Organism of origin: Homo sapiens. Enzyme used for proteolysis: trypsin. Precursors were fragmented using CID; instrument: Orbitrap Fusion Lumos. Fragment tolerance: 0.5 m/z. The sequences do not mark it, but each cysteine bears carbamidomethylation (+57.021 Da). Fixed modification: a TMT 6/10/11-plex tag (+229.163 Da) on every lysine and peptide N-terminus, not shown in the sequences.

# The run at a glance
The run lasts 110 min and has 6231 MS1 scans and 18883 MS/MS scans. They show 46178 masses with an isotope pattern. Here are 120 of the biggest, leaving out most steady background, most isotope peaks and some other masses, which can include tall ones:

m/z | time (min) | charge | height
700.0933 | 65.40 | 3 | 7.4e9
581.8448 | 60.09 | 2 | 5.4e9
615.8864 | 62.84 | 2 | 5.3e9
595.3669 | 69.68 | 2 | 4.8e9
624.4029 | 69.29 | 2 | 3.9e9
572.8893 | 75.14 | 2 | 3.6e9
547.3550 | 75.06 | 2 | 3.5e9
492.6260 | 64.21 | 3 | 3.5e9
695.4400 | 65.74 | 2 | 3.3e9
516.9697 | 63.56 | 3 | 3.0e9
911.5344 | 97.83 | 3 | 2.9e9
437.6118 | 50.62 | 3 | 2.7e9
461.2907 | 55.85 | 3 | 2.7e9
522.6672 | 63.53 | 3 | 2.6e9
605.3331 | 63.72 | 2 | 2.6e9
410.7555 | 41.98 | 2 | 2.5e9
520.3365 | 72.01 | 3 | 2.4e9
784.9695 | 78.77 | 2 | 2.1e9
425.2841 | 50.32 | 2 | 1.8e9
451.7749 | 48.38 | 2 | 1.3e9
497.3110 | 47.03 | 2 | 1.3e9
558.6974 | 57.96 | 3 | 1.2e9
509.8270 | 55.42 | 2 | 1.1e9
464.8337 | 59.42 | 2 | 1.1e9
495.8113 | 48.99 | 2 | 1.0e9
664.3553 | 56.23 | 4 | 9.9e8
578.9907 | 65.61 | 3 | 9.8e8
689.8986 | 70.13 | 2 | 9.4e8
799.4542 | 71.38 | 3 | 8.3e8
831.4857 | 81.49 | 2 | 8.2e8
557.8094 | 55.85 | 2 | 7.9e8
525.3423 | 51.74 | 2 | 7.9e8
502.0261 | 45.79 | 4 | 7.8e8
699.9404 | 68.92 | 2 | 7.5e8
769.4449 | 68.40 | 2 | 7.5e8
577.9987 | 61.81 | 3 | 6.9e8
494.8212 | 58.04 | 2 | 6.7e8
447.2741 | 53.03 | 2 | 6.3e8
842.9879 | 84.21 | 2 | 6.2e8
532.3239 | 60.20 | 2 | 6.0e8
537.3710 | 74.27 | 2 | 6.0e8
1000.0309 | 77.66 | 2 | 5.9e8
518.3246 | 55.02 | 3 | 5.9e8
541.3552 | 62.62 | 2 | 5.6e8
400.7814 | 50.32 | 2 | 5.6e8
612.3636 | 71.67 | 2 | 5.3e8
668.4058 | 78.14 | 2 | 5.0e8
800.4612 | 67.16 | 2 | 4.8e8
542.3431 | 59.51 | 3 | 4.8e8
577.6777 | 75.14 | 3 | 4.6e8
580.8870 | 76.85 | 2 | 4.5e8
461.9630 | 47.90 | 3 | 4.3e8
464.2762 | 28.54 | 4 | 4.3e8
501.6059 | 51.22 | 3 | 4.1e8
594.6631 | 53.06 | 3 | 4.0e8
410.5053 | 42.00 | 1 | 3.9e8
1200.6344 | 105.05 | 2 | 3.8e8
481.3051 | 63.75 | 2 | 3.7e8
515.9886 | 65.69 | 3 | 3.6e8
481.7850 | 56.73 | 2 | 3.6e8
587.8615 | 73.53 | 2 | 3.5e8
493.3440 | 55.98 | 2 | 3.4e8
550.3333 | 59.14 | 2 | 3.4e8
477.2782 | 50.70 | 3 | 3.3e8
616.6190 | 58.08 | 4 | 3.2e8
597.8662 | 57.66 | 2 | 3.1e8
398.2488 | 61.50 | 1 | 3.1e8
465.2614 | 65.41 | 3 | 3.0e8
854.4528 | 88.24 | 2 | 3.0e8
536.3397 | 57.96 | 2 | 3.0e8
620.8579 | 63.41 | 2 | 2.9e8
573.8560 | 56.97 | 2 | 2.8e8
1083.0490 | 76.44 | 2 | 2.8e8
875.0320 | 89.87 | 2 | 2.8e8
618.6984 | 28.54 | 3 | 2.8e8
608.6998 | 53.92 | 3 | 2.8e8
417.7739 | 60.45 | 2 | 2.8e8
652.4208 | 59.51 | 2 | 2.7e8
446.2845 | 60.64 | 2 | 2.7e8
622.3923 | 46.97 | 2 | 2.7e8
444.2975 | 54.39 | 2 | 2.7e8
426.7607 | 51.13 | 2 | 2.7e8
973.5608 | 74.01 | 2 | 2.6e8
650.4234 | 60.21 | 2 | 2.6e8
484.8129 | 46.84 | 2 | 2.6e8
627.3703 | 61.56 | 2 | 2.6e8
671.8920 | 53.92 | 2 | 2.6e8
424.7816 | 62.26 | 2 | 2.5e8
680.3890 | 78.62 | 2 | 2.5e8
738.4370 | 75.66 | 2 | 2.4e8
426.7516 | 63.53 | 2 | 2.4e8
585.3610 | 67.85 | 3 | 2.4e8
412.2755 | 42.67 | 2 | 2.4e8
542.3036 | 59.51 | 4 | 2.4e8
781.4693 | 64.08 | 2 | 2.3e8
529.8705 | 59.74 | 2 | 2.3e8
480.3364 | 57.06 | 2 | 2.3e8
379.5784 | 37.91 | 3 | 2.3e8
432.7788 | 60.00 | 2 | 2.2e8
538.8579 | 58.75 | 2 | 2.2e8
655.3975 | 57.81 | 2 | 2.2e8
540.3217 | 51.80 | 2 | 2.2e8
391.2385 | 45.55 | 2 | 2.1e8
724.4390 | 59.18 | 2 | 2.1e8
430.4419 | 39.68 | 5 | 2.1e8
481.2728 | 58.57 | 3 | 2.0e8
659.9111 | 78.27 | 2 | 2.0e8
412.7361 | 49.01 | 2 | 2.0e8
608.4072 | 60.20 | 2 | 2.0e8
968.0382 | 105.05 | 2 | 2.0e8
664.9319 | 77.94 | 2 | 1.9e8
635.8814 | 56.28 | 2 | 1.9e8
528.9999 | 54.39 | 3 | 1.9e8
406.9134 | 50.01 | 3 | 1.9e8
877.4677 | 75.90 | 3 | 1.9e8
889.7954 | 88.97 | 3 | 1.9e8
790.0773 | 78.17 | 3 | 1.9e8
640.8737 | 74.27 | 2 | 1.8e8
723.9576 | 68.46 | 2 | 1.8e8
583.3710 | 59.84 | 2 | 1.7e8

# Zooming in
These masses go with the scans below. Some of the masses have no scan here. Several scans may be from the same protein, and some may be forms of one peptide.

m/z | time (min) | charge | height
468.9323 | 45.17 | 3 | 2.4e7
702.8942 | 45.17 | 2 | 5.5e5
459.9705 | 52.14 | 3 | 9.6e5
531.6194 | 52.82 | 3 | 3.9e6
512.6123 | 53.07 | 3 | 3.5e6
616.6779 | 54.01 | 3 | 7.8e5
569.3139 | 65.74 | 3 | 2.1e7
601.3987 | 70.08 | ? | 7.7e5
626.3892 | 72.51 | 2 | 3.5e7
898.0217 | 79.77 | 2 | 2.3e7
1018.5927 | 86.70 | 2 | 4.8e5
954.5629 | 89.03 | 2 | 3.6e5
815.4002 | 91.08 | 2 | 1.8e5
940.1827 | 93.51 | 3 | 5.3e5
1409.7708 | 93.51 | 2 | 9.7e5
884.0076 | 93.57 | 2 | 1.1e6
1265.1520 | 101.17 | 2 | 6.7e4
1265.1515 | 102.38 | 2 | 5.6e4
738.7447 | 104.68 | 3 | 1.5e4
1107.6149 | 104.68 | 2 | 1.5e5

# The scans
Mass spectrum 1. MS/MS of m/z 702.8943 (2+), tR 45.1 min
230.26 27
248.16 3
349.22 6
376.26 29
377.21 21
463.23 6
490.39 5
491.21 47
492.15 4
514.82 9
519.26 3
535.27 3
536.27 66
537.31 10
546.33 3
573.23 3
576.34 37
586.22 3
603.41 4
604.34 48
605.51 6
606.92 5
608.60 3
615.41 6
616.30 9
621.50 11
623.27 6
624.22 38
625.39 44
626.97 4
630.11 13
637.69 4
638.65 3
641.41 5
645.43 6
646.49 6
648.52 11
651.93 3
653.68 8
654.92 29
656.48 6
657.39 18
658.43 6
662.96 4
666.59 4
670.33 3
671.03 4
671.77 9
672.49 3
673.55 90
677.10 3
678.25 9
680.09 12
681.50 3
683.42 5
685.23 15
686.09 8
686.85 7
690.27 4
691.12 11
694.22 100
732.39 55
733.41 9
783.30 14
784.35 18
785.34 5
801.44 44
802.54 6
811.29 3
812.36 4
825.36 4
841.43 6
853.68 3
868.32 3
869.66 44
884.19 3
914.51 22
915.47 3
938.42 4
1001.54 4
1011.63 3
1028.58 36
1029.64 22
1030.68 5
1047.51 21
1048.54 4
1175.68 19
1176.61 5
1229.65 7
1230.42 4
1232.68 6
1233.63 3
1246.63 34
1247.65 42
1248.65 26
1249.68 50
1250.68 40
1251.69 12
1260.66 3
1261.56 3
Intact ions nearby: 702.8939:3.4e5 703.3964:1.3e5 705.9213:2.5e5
Sequence: FNIQHCK
Certainty: near certain, 99%
Alternatives: none in contention
From: Alpha-1-antitrypsin (SERPINA1, P01009)
Assigned peaks: y1 (376.26), y2 (536.27), y3 (673.55), y4 (801.44), y5 (914.51), y6 (1028.58), y6^2 (514.82), b1 (377.21), b2 (491.21), b3 (604.34), b4 (732.39), y2-17 (519.26), y4-17 (784.35), a1 (349.22), a2 (463.23), a3 (576.34), a6 (1001.54), parent-18^2 (694.22), b2+i (492.15), y2+i (537.31), b3+i (605.51), b4+i (733.41), y4-17+i (785.34), y4+i (802.54), y5+i (915.47), y6+i (1029.64)

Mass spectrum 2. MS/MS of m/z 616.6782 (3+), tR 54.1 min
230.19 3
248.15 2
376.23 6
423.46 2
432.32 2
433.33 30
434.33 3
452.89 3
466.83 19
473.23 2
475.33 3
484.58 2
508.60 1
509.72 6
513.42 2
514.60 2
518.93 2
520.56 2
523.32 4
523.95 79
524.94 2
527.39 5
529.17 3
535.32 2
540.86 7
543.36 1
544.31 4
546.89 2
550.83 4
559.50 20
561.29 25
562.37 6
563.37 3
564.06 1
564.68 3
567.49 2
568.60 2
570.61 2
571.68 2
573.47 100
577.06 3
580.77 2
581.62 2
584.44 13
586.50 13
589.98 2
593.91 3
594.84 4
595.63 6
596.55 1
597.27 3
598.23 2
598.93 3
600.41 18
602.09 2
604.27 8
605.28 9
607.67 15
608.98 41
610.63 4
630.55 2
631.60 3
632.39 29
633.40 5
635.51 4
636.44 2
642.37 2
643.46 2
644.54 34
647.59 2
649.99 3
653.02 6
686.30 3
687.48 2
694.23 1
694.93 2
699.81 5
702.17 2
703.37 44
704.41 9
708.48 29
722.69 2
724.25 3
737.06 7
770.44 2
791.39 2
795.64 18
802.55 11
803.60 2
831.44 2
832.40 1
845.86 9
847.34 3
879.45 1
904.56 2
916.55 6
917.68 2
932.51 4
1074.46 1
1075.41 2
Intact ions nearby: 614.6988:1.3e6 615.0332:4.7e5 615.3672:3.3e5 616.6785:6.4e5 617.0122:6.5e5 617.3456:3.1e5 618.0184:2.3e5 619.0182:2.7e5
Sequence: MISYAHNVAAQGK
Certainty: near certain, 99%
Alternatives: none in contention
From: Rab GDP dissociation inhibitor alpha (GDI1, P31150)
Assigned peaks: y1 (376.23), y2 (433.33), y4 (632.39), y5 (703.37), y6 (802.55), y7 (916.55), y8^2 (527.39), b6 (932.51), b6^2 (466.83), b7^2 (523.95), b8^2 (573.47), b9^2 (608.98), b11^2 (708.48), b12^2 (737.06), y3 or b3 (561.29), y10^2 or b10^2 (644.54), y2+i (434.33), y4+i (633.40), y5+i (704.41), y6+i (803.60), y7+i (917.68)

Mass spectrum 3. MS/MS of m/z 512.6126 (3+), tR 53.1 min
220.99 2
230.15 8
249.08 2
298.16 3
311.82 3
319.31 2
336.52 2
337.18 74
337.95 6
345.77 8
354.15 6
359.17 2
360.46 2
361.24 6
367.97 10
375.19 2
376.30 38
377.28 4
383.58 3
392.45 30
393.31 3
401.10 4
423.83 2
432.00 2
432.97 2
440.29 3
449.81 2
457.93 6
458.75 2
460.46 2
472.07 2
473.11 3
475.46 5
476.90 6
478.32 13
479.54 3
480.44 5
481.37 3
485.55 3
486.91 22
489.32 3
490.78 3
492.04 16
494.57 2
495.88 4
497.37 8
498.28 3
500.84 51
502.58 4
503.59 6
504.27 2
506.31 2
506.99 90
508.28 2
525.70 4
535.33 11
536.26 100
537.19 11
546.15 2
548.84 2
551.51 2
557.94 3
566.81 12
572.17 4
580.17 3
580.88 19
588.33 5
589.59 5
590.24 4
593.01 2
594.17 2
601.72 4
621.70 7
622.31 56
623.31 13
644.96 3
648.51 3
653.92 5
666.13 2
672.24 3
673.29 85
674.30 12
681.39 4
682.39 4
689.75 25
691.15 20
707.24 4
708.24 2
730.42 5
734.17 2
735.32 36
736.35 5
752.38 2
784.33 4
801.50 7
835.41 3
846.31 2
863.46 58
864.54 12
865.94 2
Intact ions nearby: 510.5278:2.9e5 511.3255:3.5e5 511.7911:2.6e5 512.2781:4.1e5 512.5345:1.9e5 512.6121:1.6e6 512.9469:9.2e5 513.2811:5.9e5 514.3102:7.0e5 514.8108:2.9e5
Against scan 1, this peptide measures about 131.04 Da heavier. The peaks in common include scan 1's y1, y2, y3 and y4. Moved by the same mass: scan 1's b1 to 508.28 (b2 here), b2 to 622.31 (b3 here), b3 to 735.32 (b4 here), b4 to 863.46 (b5 here).
Sequence: MFNIQHCK
Certainty: near certain, 99%
Alternatives: none in contention
From: Alpha-1-antitrypsin (SERPINA1, P01009)
Assigned peaks: y1 (376.30), y2 (536.26), y3 (673.29), y3^2 (337.18), y4 (801.50), y7^2 (588.33), b1 (361.24), b2 (508.28), b3 (622.31), b4 (735.32), b5 (863.46), b6^2 (500.84), b7^2 (580.88), y1+i (377.28), y2+i (537.19), b3+i (623.31), y3+i (674.30), b4+i (736.35), b5+i (864.54)

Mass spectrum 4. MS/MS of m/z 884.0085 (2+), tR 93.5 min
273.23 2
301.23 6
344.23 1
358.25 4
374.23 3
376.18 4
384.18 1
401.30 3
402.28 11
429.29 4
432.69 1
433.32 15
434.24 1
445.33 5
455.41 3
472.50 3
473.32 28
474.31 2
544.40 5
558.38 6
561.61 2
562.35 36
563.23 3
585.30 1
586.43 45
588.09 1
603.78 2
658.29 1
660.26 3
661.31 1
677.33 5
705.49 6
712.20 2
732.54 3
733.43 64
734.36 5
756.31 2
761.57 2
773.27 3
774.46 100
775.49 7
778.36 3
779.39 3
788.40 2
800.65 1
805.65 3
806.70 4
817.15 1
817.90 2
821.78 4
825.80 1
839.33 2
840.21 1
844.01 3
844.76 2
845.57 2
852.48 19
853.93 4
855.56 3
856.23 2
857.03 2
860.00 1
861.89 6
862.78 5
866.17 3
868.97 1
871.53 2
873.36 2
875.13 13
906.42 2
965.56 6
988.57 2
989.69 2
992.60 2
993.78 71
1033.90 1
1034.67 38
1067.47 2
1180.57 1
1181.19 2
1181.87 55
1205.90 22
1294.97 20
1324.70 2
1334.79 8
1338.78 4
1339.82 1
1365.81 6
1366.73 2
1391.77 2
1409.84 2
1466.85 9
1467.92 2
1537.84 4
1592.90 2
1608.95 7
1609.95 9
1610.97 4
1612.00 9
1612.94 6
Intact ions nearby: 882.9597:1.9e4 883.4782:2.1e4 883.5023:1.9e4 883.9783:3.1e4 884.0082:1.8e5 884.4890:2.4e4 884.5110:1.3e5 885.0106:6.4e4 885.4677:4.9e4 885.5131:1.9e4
Sequence: ATAIFFLPDEGK
Certainty: near certain, 99%
Alternatives: none in contention
From: Alpha-1-antitrypsin (SERPINA1, P01009)
Assigned peaks: y1 (376.18), y2 (433.32), y3 (562.35), y4 (677.33), y5 (774.46), y7 (1034.67), y8 (1181.87), y10 (1365.81), y11 (1466.85), b1 (301.23), b2 (402.28), b3 (473.32), b4 (586.43), b5 (733.43), b7 (993.78), b9 (1205.90), b10 (1334.79), b11 (1391.77), y1-18 (358.25), y3-18 (544.40), b3-18 (455.41), a2 (374.23), a3 (445.33), a4 (558.38), a5 (705.49), a6 (852.48), parent-18^2 (875.13), y2+i (434.24), b3+i (474.31), y3+i (563.23), b5+i (734.36), y5+i (775.49), y10+i (1366.73), y11+i (1467.92)

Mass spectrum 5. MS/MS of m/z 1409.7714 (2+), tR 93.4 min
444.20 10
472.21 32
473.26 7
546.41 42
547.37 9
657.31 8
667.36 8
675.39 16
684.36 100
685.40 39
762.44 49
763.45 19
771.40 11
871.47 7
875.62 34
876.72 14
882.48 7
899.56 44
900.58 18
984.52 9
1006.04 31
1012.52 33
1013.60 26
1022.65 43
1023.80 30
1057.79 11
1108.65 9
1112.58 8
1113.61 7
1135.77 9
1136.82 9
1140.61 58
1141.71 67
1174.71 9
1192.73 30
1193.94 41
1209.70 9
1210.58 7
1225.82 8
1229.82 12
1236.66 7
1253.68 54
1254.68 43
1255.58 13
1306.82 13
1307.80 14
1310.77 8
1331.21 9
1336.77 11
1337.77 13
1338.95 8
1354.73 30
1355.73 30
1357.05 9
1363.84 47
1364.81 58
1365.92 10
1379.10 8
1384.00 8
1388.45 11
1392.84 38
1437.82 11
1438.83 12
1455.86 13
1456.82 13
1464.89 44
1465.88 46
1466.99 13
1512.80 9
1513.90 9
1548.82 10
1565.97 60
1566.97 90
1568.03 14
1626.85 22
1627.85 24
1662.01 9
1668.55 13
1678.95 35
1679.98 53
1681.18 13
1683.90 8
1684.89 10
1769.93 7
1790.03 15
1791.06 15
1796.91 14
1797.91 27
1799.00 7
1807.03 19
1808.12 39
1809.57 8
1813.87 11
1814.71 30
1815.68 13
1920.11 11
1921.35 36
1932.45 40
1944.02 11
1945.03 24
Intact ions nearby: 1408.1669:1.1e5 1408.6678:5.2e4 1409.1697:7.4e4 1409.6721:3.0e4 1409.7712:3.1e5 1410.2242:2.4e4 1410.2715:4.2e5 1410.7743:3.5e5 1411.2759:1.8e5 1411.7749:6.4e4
Sequence: NQPDSQLQLTTGNGLFLSEGLK
Certainty: near certain, 99%
Alternatives: none in contention
From: Alpha-1-antitrypsin (SERPINA1, P01009)
Assigned peaks: y3 (546.41), y4 (675.39), y5 (762.44), y6 (875.62), y7 (1022.65), y8 (1135.77), y9 (1192.73), y10 (1306.82), y11 (1363.84), y12 (1464.89), y13 (1565.97), y14 (1678.95), y15 (1807.03), y16 (1920.11), b2 (472.21), b4 (684.36), b5 (771.40), b6 (899.56), b7 (1012.52), b8 (1140.61), b9 (1253.68), b10 (1354.73), b11 (1455.86), b12 (1512.80), b13 (1626.85), b14 (1683.90), b15 (1796.91), b16 (1944.02), y4-18 (657.31), y13-17 (1548.82), y14-17 (1662.01), y15-17 (1790.03), b4-17 (667.36), b6-17 (882.48), b9-17 (1236.66), b10-18 (1336.77), b10-17 (1337.77), b11-18 (1437.82), b11-17 (1438.83), a2 (444.20), a6 (871.47), a7 (984.52), a8 (1112.58), a9 (1225.82), b2+i (473.26), y3+i (547.37), b4+i (685.40), y5+i (763.45), y6+i (876.72), b6+i (900.58), b7+i (1013.60), y7+i (1023.80), b9+i (1254.68), b10-17+i (1338.95), b10+i (1355.73), b11+i (1456.82), y12+i (1465.88), b12+i (1513.90), b13+i (1627.85), y15-17+i (1791.06)

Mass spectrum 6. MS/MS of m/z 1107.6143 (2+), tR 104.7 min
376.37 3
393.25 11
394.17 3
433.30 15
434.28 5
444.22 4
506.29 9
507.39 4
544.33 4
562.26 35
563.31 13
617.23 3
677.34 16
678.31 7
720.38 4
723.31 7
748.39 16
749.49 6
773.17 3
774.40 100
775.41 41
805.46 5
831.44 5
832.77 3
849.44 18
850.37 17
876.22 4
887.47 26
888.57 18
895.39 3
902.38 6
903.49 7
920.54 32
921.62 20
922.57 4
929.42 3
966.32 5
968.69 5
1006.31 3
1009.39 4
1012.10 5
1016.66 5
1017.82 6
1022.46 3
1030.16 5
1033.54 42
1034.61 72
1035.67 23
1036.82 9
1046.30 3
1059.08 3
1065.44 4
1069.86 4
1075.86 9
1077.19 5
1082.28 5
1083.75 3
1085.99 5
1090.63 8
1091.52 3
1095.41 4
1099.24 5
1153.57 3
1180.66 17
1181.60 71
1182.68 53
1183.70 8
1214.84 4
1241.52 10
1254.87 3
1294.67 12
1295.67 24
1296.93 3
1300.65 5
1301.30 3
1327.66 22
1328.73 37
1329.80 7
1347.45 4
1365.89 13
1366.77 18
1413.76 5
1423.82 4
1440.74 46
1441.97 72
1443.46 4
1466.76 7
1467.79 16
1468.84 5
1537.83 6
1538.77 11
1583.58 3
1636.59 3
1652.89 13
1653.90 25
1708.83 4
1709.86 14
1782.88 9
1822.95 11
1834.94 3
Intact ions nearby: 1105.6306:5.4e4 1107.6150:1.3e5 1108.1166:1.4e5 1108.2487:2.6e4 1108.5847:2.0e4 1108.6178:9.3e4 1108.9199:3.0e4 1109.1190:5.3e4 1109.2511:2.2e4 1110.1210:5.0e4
Against scan 4, the neutral mass is about 447.21 Da heavier. Shared peaks include scan 4's y1, y2, y3, y5, y7, y8, y10 and y11. Moved by the same mass: that scan's b1 to 748.39 (b5 here), b2 to 849.44 (b6 here), b3 to 920.54 (b7 here), b4 to 1033.54 (b8 here), b5 to 1180.66 (b9 here).
Sequence: YLGNATAIFFLPDEGK
Certainty: near certain, 99%
Alternatives: none in contention
From: Alpha-1-antitrypsin (SERPINA1, P01009)
Assigned peaks: y1 (376.37), y2 (433.30), y3 (562.26), y5 (774.40), y6 (887.47), y7 (1034.61), y8 (1181.60), y9 (1294.67), y10 (1365.89), y11 (1466.76), y14 (1708.83), b1 (393.25), b2 (506.29), b3 (563.31), b5 (748.39), b6 (849.44), b7 (920.54), b8 (1033.54), b9 (1180.66), b10 (1327.66), b11 (1440.74), b13 (1652.89), y3-18 (544.33), b6-18 (831.44), b7-17 (903.49), b11-17 (1423.82), a5 (720.38), y4 or b4 (677.34), b1+i (394.17), y2+i (434.28), b2+i (507.39), b5+i (749.49), y5+i (775.41), y6+i (888.57), b7+i (921.62), y7+i (1035.67), y8+i (1182.68)

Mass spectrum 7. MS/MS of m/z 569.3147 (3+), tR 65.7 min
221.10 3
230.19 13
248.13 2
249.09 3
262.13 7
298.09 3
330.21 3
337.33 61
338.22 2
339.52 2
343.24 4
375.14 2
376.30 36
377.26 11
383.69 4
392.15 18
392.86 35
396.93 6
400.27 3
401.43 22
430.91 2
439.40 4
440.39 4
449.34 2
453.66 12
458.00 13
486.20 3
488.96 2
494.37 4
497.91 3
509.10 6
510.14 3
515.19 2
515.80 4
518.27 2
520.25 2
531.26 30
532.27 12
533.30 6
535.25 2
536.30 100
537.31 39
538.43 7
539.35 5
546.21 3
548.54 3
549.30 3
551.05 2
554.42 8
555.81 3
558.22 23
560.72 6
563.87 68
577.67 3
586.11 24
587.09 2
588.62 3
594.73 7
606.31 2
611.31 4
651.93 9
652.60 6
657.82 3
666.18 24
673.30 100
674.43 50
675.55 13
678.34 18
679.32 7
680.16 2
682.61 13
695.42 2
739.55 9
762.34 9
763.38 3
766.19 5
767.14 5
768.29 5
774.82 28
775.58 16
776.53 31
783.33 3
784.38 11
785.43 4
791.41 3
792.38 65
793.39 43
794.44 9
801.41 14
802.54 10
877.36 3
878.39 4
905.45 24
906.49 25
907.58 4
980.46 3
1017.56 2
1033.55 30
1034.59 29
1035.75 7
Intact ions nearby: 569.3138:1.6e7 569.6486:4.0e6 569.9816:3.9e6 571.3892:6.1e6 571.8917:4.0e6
Compared with scan 3, this peptide measures about 170.11 Da heavier. Shared peaks include that scan's y1, y2, y3, y3^2 and y4. Shifted by that mass: that scan's b1 to 531.26 (b3 here), b2 to 678.34 (b4 here), b3 to 792.38 (b5 here), b4 to 905.45 (b6 here), b5 to 1033.55 (b7 here).
Sequence: LGMFNIQHCK
Certainty: near certain, 99%
Alternatives: none in contention
From: Alpha-1-antitrypsin (SERPINA1, P01009)
Assigned peaks: y1 (376.30), y2 (536.30), y3 (673.30), y3^2 (337.33), y4 (801.41), y4^2 (401.43), y5^2 (458.00), y7^3 (392.86), y9^2 (682.61), b1 (343.24), b2 (400.27), b3 (531.26), b4 (678.34), b5 (792.38), b6 (905.45), b6^2 (453.66), b7 (1033.55), b8^2 (586.11), b9^2 (666.18), y2-18 (518.27), y4-17 (784.38), y1+i (377.26), b3+i (532.27), y2+i (537.31), y3+i (674.43), b4+i (679.32), y4-17+i (785.43), b5+i (793.39)

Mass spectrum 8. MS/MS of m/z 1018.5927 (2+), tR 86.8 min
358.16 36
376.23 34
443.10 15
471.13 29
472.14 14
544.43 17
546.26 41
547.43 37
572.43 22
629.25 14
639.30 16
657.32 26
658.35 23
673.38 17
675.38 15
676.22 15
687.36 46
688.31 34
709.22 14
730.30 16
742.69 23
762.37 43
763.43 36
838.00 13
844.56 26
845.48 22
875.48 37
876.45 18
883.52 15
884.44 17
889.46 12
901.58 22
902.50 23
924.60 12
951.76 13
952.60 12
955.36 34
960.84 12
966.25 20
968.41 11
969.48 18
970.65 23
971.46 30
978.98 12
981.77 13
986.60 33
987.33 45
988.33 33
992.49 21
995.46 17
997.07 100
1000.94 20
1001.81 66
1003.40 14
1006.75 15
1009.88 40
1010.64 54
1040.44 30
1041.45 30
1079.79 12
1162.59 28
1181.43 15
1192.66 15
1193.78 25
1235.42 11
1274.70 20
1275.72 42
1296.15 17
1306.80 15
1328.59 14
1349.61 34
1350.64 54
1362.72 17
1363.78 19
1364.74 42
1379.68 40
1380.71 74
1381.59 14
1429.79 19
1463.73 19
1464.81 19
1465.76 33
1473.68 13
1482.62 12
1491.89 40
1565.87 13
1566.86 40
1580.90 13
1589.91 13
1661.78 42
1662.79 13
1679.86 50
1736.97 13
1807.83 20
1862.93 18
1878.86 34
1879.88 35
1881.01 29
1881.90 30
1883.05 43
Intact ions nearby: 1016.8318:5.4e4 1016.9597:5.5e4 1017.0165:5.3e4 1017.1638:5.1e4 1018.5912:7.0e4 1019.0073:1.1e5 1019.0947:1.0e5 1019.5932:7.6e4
Relative to scan 5, this peptide measures about 782.36 Da lighter. Recurring here: scan 5's y3, y4, y5, y6, y9, y10, y11 and y13. Shifted by that mass: scan 5's b8 to 358.16 (b1 here), b9 to 471.13 (b2 here), b10 to 572.43 (b3 here), b11 to 673.38 (b4 here), b12 to 730.30 (b5 here).
Sequence: QLTTGNGLFLSEGLK
Certainty: near certain, 99%
Alternatives: none in contention
From: Alpha-1-antitrypsin (SERPINA1, P01009)
Assigned peaks: y1 (376.23), y3 (546.26), y4 (675.38), y5 (762.37), y6 (875.48), y9 (1192.66), y10 (1306.80), y11 (1363.78), y13 (1565.87), b1 (358.16), b2 (471.13), b3 (572.43), b4 (673.38), b5 (730.30), b6 (844.56), b7 (901.58), b10 (1274.70), y4-18 (657.32), b7-18 (883.52), b7-17 (884.44), b12-17 (1473.68), a2 (443.10), a3 (544.43), parent-18^2 (1009.88), y6+i (876.45)

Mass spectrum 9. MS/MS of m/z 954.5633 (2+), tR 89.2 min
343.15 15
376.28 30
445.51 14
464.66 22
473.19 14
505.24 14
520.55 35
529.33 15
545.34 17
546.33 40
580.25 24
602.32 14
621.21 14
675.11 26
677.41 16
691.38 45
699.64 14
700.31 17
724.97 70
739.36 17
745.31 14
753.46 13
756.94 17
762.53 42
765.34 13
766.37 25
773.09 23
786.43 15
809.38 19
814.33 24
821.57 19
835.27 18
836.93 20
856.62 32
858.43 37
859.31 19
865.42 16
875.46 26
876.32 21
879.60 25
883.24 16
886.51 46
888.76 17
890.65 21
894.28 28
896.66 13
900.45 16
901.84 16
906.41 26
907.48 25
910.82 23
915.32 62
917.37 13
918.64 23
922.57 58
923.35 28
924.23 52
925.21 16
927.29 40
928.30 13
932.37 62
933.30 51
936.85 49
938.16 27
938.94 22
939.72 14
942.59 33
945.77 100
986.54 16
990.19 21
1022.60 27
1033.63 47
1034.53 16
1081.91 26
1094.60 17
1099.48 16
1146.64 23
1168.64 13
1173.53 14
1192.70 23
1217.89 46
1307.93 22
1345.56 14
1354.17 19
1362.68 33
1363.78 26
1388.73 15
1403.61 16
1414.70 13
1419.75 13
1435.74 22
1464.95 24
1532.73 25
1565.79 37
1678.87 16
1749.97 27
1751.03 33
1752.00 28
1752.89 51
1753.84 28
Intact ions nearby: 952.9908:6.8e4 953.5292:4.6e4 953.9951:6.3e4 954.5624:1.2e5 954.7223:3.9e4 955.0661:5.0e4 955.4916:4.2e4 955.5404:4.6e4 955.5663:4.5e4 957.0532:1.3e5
Compared with scan 8, this peptide measures about 128.06 Da lighter. Shared peaks include scan 8's y1, y3, y5, y6, y9, y11 and y13. Shifted by that mass: that scan's b2 to 343.15 (b1 here), b4 to 545.34 (b3 here), b5 to 602.32 (b4 here), b10 to 1146.64 (b9 here).
Sequence: LTTGNGLFLSEGLK
Certainty: near certain, 99%
Alternatives: none in contention
From: Alpha-1-antitrypsin (SERPINA1, P01009)
Assigned peaks: y1 (376.28), y3 (546.33), y5 (762.53), y6 (875.46), y7 (1022.60), y9 (1192.70), y11 (1363.78), y12 (1464.95), y13 (1565.79), b1 (343.15), b3 (545.34), b4 (602.32), b7 (886.51), b8 (1033.63), b9 (1146.64), b11 (1362.68), b12 (1419.75), b13 (1532.73), y3-17 (529.33), parent-18^2 (945.77), b8+i (1034.53)

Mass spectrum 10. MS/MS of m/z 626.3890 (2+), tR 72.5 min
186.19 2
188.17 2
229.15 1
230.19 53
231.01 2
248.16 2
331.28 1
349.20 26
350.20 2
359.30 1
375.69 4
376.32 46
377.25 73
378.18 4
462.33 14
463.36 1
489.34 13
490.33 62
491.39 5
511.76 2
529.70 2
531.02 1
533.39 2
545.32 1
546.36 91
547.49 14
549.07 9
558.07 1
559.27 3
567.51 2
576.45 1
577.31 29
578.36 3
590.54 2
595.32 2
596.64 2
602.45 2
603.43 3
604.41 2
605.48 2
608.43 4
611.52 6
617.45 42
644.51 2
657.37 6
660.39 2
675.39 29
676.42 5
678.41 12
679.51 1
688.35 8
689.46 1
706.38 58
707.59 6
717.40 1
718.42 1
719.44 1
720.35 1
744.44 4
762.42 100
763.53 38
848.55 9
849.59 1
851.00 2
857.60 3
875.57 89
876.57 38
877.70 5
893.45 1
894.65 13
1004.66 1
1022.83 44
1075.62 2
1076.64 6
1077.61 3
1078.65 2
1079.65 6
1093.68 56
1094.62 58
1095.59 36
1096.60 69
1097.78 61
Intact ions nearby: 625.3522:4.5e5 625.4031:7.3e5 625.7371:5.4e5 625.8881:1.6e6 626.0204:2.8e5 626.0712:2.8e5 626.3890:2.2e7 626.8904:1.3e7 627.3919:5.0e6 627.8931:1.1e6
Compared with scan 9, this peptide measures about 656.35 Da lighter. Recurring here: that scan's y1, y3, y5 and y6. Shifted by that mass: scan 9's b8 to 377.25 (b1 here), b9 to 490.33 (b2 here), b11 to 706.38 (b4 here).
Sequence: FLSEGLK
Certainty: near certain, 99%
Alternatives: none in contention
From: Alpha-1-antitrypsin (SERPINA1, P01009)
Assigned peaks: y1 (376.32), y2 (489.34), y3 (546.36), y4 (675.39), y5 (762.42), y6 (875.57), b1 (377.25), b2 (490.33), b3 (577.31), b4 (706.38), y4-18 (657.37), y5-18 (744.44), y6-18 (857.60), b3-18 (559.27), b4-18 (688.35), a1 (349.20), a2 (462.33), a4 (678.41), a6 (848.55), parent-18^2 (617.45), b1+i (378.18), b2+i (491.39), y3+i (547.49), b3+i (578.36), y4+i (676.42), b4-18+i (689.46), y5+i (763.53)

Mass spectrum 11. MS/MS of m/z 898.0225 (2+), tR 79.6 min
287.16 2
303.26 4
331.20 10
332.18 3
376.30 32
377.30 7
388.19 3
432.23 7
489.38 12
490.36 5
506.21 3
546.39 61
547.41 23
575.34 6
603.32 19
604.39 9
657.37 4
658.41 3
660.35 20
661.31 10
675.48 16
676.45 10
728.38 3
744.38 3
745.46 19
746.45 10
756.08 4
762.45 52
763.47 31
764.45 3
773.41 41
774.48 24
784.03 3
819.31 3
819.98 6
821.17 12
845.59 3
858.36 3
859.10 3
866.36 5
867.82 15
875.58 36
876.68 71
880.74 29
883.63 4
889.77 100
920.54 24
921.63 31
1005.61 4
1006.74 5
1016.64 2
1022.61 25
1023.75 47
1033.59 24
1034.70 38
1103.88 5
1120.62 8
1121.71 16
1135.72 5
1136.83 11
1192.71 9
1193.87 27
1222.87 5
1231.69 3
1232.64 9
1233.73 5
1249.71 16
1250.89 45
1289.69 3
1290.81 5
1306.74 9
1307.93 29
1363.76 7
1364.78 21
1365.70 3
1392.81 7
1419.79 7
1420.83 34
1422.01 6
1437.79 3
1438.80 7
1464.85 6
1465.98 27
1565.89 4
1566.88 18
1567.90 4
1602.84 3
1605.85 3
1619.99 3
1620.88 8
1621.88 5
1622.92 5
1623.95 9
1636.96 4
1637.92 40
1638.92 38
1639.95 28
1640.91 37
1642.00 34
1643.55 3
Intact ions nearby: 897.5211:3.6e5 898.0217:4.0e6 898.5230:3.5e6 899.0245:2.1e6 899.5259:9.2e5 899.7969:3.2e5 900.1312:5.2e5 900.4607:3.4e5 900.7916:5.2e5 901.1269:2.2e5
Relative to scan 9, this peptide measures about 113.08 Da lighter. Recurring here: that scan's y1, y3, y5, y6, y7, y9, y11 and y12. Moved by the same mass: that scan's b3 to 432.23 (b2 here), b7 to 773.41 (b6 here), b8 to 920.54 (b7 here), b9 to 1033.59 (b8 here), b11 to 1249.71 (b10 here).
Sequence: TTGNGLFLSEGLK
Certainty: near certain, 99%
Alternatives: none in contention
From: Alpha-1-antitrypsin (SERPINA1, P01009)
Assigned peaks: y1 (376.30), y3 (546.39), y4 (675.48), y5 (762.45), y6 (875.58), y7 (1022.61), y8 (1135.72), y9 (1192.71), y10 (1306.74), y11 (1363.76), y12 (1464.85), b1 (331.20), b2 (432.23), b4 (603.32), b5 (660.35), b6 (773.41), b7 (920.54), b8 (1033.59), b9 (1120.62), b10 (1249.71), b12 (1419.79), y4-18 (657.37), y5-18 (744.38), b8-17 (1016.64), b10-18 (1231.69), b10-17 (1232.64), a1 (303.26), a4 (575.34), y2 or b3 (489.38), y5-17 or a6 (745.46), y1+i (377.30), y3+i (547.41), b4+i (604.39), b5+i (661.31), y5+i (763.47), b6+i (774.48), b10-17+i (1233.73)

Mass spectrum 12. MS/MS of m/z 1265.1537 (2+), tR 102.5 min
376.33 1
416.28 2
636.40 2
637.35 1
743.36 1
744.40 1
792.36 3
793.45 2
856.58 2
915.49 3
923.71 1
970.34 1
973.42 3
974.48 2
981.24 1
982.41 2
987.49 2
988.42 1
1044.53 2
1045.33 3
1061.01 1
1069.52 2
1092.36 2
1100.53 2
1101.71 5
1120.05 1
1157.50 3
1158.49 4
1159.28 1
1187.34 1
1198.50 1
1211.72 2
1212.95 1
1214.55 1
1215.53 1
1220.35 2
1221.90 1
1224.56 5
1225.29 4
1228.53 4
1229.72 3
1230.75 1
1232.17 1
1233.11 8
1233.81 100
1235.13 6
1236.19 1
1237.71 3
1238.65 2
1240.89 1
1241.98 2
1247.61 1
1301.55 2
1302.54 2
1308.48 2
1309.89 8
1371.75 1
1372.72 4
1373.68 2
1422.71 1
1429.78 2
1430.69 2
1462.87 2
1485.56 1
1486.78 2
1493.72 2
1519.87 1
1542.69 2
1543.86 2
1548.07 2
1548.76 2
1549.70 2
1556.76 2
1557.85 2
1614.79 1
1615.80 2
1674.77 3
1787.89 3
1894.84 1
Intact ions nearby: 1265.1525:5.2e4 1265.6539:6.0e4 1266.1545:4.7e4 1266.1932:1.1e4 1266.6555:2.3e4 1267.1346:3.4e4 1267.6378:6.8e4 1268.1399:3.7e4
Sequence: VPSTETEALASNLMGM[Oxidation]FEK
Certainty: likely, 75%
Alternatives: VPSTETEALASNLM[Oxidation]GMFEK (long shot, 10%)
Too few site-determining ions to place the modification firmly.
From: Rab GDP dissociation inhibitor alpha (GDI1, P31150)
Assigned peaks (best match): y5 (856.58), y7 (1100.53), y9 (1301.55), y10 (1372.72), b7 (973.42), b9 (1157.50), b10 (1228.53), b7+i (974.48), b10+i (1229.72), y10+i (1373.68)

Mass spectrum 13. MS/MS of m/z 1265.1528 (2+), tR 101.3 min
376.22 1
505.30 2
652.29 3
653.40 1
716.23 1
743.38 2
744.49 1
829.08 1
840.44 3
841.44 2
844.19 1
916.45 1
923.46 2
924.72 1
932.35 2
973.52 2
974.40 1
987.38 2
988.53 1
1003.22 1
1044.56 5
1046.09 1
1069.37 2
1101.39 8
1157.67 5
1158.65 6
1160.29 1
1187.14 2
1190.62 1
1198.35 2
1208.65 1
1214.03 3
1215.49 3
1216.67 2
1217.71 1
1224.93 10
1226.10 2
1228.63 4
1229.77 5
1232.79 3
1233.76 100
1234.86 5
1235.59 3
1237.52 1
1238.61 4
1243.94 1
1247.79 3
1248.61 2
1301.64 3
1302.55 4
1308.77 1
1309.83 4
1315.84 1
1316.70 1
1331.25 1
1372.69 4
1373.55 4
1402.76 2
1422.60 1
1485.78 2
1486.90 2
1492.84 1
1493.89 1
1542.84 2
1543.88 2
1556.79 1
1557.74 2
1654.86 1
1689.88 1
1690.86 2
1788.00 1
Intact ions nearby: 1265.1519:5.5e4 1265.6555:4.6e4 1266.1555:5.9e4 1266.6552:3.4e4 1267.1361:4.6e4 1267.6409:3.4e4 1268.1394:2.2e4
Sequence: VPSTETEALASNLM[Oxidation]GMFEK
Certainty: very likely, 90%
Alternatives: none in contention
From: Rab GDP dissociation inhibitor alpha (GDI1, P31150)
Assigned peaks: y2 (505.30), y3 (652.29), y5 (840.44), y9 (1301.64), y10 (1372.69), y18^2 (1101.39), b7 (973.52), b8 (1044.56), b9 (1157.67), b10 (1228.63), b13 (1542.84), b14 (1689.88), y3+i (653.40), y5+i (841.44), b7+i (974.40), y10+i (1373.55)

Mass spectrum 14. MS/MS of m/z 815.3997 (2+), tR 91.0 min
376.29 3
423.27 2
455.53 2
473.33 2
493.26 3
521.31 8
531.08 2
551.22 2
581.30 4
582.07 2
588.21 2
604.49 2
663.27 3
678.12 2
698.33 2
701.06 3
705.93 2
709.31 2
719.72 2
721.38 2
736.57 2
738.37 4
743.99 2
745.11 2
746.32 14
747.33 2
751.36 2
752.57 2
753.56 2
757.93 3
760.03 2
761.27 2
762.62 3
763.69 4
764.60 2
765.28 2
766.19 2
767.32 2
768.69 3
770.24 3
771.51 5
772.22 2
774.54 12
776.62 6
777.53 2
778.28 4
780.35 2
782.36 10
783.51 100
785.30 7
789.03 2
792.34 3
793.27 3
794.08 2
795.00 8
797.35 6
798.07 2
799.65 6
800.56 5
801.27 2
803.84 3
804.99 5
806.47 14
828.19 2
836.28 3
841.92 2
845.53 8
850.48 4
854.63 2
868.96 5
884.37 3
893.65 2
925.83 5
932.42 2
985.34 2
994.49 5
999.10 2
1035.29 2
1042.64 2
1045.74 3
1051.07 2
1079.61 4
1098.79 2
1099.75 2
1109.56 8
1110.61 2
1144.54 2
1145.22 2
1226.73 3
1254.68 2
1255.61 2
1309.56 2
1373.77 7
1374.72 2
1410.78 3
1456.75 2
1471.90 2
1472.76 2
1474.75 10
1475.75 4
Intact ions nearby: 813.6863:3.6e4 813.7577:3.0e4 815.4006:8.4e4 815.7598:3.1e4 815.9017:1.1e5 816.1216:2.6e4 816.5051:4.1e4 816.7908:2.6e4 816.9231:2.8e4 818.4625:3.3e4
Sequence: SGFPQVSM[Oxidation]FFTH
Certainty: near certain, 99%
Alternatives: none in contention
From: Histidine-rich glycoprotein (HRG, P04196)
Assigned peaks: y5 (698.33), y6 (785.30), y7 (884.37), y9 (1109.56), b3 (521.31), b5 (746.32), b6 (845.53), b8 (1079.61), b9 (1226.73), b10 (1373.77), b11 (1474.75), y6-18 (767.32), y8-18 (994.49), a3 (493.26), parent-18^2 (806.47), b5+i (747.33), y9+i (1110.61), b10+i (1374.72), b11+i (1475.75)

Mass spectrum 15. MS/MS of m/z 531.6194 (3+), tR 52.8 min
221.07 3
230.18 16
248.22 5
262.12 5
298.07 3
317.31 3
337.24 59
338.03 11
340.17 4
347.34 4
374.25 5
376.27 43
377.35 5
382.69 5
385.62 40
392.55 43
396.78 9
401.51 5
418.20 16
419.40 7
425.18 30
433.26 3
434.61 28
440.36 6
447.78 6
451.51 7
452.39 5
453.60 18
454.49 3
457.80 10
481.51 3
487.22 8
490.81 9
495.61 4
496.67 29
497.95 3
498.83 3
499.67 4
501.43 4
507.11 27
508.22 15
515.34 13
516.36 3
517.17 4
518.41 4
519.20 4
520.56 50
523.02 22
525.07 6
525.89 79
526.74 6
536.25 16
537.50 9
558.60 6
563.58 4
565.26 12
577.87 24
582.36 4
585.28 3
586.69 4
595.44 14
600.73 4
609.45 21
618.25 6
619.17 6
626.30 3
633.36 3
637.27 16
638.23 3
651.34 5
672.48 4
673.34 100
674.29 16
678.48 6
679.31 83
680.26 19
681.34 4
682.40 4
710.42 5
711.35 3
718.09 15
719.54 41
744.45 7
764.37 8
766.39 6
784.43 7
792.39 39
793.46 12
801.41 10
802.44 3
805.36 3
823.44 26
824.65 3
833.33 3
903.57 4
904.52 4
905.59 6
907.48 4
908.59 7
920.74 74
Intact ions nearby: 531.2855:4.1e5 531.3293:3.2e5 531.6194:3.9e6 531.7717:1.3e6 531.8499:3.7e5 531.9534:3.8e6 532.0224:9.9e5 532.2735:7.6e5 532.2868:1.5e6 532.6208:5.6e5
Relative to scan 3, this peptide measures about 57.02 Da heavier. Shared peaks include scan 3's y1, y2, y3, y3^2 and y4. Moved by the same mass, divided by the ion's charge: that scan's b1 to 418.20 (b2 here), b2 to 565.26 (b3 here), b3 to 679.31 (b4 here), b4 to 792.39 (b5 here), b7^2 to 609.45 (b8^2 here).
Sequence: GMFNIQHCK
Certainty: near certain, 99%
Alternatives: none in contention
From: Alpha-1-antitrypsin (SERPINA1, P01009)
Assigned peaks: y1 (376.27), y2 (536.25), y3 (673.34), y3^2 (337.24), y4 (801.41), y5^2 (457.80), y7^3 (392.55), b2 (418.20), b3 (565.26), b4 (679.31), b5 (792.39), b5^2 (396.78), b8^2 (609.45), parent-18^3 (525.89), y1+i (377.35), y3+i (674.29), b4+i (680.26), b5+i (793.46), y4+i (802.44)

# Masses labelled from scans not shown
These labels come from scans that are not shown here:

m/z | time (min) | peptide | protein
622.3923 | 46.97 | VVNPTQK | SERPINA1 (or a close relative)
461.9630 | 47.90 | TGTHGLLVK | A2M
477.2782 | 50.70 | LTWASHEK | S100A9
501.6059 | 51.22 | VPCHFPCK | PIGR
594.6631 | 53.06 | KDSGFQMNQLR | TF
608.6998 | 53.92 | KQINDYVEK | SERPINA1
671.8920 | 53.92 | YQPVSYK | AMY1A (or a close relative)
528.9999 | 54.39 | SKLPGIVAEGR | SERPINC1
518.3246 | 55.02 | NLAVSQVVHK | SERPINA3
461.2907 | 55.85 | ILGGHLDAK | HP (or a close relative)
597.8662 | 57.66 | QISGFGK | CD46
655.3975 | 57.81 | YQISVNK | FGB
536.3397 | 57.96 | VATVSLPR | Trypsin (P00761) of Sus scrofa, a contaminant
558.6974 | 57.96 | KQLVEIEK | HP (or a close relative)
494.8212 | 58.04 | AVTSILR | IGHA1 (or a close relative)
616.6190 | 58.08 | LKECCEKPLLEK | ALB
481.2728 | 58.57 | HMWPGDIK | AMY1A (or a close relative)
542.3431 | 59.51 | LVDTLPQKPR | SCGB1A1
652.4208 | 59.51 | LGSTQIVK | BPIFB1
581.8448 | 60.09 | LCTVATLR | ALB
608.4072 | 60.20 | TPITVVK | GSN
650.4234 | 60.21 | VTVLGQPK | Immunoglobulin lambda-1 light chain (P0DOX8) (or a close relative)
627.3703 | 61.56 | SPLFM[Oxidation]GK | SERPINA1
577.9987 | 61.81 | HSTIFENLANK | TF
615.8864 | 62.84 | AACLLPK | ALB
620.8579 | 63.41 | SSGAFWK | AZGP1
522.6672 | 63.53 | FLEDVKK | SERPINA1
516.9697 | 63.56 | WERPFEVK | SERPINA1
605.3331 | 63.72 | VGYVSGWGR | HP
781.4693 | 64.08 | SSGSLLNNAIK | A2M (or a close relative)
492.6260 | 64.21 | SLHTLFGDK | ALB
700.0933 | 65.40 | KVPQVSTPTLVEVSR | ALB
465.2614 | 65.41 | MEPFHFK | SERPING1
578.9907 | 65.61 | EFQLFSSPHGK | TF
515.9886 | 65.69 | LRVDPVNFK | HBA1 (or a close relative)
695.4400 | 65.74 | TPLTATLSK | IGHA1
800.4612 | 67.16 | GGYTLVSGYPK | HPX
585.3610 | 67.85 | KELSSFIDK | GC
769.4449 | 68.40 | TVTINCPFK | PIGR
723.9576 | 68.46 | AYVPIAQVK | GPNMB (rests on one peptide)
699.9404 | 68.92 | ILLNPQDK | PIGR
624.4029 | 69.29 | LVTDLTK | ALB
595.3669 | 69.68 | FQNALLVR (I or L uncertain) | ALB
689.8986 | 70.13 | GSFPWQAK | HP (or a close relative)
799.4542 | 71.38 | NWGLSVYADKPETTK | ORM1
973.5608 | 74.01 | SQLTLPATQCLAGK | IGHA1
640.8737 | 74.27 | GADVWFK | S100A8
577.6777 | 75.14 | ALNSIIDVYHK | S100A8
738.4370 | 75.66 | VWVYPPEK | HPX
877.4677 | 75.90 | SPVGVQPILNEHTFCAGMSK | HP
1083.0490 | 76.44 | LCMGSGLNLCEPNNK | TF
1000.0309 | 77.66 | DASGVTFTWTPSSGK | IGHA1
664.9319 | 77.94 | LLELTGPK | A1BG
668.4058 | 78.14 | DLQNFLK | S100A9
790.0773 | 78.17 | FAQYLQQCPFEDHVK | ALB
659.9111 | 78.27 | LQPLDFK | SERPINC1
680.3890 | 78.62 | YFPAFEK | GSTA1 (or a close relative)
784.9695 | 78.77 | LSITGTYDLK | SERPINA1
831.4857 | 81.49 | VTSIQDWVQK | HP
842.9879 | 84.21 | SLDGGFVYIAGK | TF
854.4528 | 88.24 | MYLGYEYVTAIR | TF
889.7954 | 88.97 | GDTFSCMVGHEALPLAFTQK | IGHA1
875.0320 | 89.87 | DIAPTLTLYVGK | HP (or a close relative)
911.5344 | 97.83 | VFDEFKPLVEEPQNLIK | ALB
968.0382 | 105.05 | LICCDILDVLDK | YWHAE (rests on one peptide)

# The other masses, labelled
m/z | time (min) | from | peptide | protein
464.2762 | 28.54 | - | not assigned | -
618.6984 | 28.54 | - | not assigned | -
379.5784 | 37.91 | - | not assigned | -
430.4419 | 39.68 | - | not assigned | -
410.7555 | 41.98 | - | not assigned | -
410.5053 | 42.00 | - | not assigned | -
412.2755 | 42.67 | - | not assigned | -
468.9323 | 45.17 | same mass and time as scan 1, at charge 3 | FNIQHCK | SERPINA1
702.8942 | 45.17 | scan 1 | FNIQHCK | SERPINA1
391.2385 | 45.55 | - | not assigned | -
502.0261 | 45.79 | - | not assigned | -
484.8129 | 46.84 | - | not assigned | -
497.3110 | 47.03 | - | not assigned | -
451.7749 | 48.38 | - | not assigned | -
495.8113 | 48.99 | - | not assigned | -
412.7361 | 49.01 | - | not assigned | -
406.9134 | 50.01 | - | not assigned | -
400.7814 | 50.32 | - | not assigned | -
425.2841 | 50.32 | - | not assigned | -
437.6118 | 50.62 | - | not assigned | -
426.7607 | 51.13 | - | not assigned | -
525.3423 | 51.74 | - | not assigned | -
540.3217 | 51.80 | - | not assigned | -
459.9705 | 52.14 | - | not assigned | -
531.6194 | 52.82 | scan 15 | GMFNIQHCK | SERPINA1
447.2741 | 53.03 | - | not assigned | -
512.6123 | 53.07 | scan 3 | MFNIQHCK | SERPINA1
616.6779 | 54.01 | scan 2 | MISYAHNVAAQGK | GDI1
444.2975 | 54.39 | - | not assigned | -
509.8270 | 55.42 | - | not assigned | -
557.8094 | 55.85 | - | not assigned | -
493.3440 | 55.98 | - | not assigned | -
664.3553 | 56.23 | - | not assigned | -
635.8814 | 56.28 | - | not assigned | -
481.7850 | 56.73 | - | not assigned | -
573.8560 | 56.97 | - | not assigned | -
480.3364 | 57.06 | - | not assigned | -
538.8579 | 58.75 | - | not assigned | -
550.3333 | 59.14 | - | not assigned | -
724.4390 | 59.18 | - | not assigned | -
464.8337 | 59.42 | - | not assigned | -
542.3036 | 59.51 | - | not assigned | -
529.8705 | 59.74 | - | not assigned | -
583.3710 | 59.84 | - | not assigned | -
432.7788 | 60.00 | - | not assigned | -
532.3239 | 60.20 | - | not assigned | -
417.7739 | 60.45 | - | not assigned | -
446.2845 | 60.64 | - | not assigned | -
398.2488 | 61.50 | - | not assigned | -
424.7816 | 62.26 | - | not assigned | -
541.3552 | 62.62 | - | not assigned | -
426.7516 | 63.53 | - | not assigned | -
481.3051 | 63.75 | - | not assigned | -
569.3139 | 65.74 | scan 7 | LGMFNIQHCK | SERPINA1
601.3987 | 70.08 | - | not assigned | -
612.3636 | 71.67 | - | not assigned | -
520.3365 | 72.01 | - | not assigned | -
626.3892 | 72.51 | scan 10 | FLSEGLK | SERPINA1
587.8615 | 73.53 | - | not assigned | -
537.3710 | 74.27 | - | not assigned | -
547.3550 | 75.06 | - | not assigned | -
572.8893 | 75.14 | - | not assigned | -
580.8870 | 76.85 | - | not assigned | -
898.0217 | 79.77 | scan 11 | TTGNGLFLSEGLK | SERPINA1
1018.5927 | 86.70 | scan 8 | QLTTGNGLFLSEGLK | SERPINA1
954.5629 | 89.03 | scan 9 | LTTGNGLFLSEGLK | SERPINA1
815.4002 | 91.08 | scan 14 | SGFPQVSM[Oxidation]FFTH | HRG
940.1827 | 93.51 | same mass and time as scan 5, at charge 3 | NQPDSQLQLTTGNGLFLSEGLK | SERPINA1
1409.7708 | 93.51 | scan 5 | NQPDSQLQLTTGNGLFLSEGLK | SERPINA1
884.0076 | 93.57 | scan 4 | ATAIFFLPDEGK | SERPINA1
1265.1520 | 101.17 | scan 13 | VPSTETEALASNLM[Oxidation]GMFEK | GDI1
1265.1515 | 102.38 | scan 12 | VPSTETEALASNLMGM[Oxidation]FEK (site uncertain) | GDI1
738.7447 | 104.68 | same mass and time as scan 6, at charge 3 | YLGNATAIFFLPDEGK | SERPINA1
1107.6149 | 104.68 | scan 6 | YLGNATAIFFLPDEGK | SERPINA1
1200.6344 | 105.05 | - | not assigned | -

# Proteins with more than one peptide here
- Scans 1, 3, 4, 5, 6, 7, 8, 9, 10, 11 and 15: 11 peptides of Alpha-1-antitrypsin (SERPINA1, P01009). These scans cover residues 128-149, 248-257 and 268-283 of its 418 residues.
- Scans 2, 12 and 13: 2 peptides of Rab GDP dissociation inhibitor alpha (GDI1, P31150). These scans cover residues 119-137 and 336-348 of its 447 residues.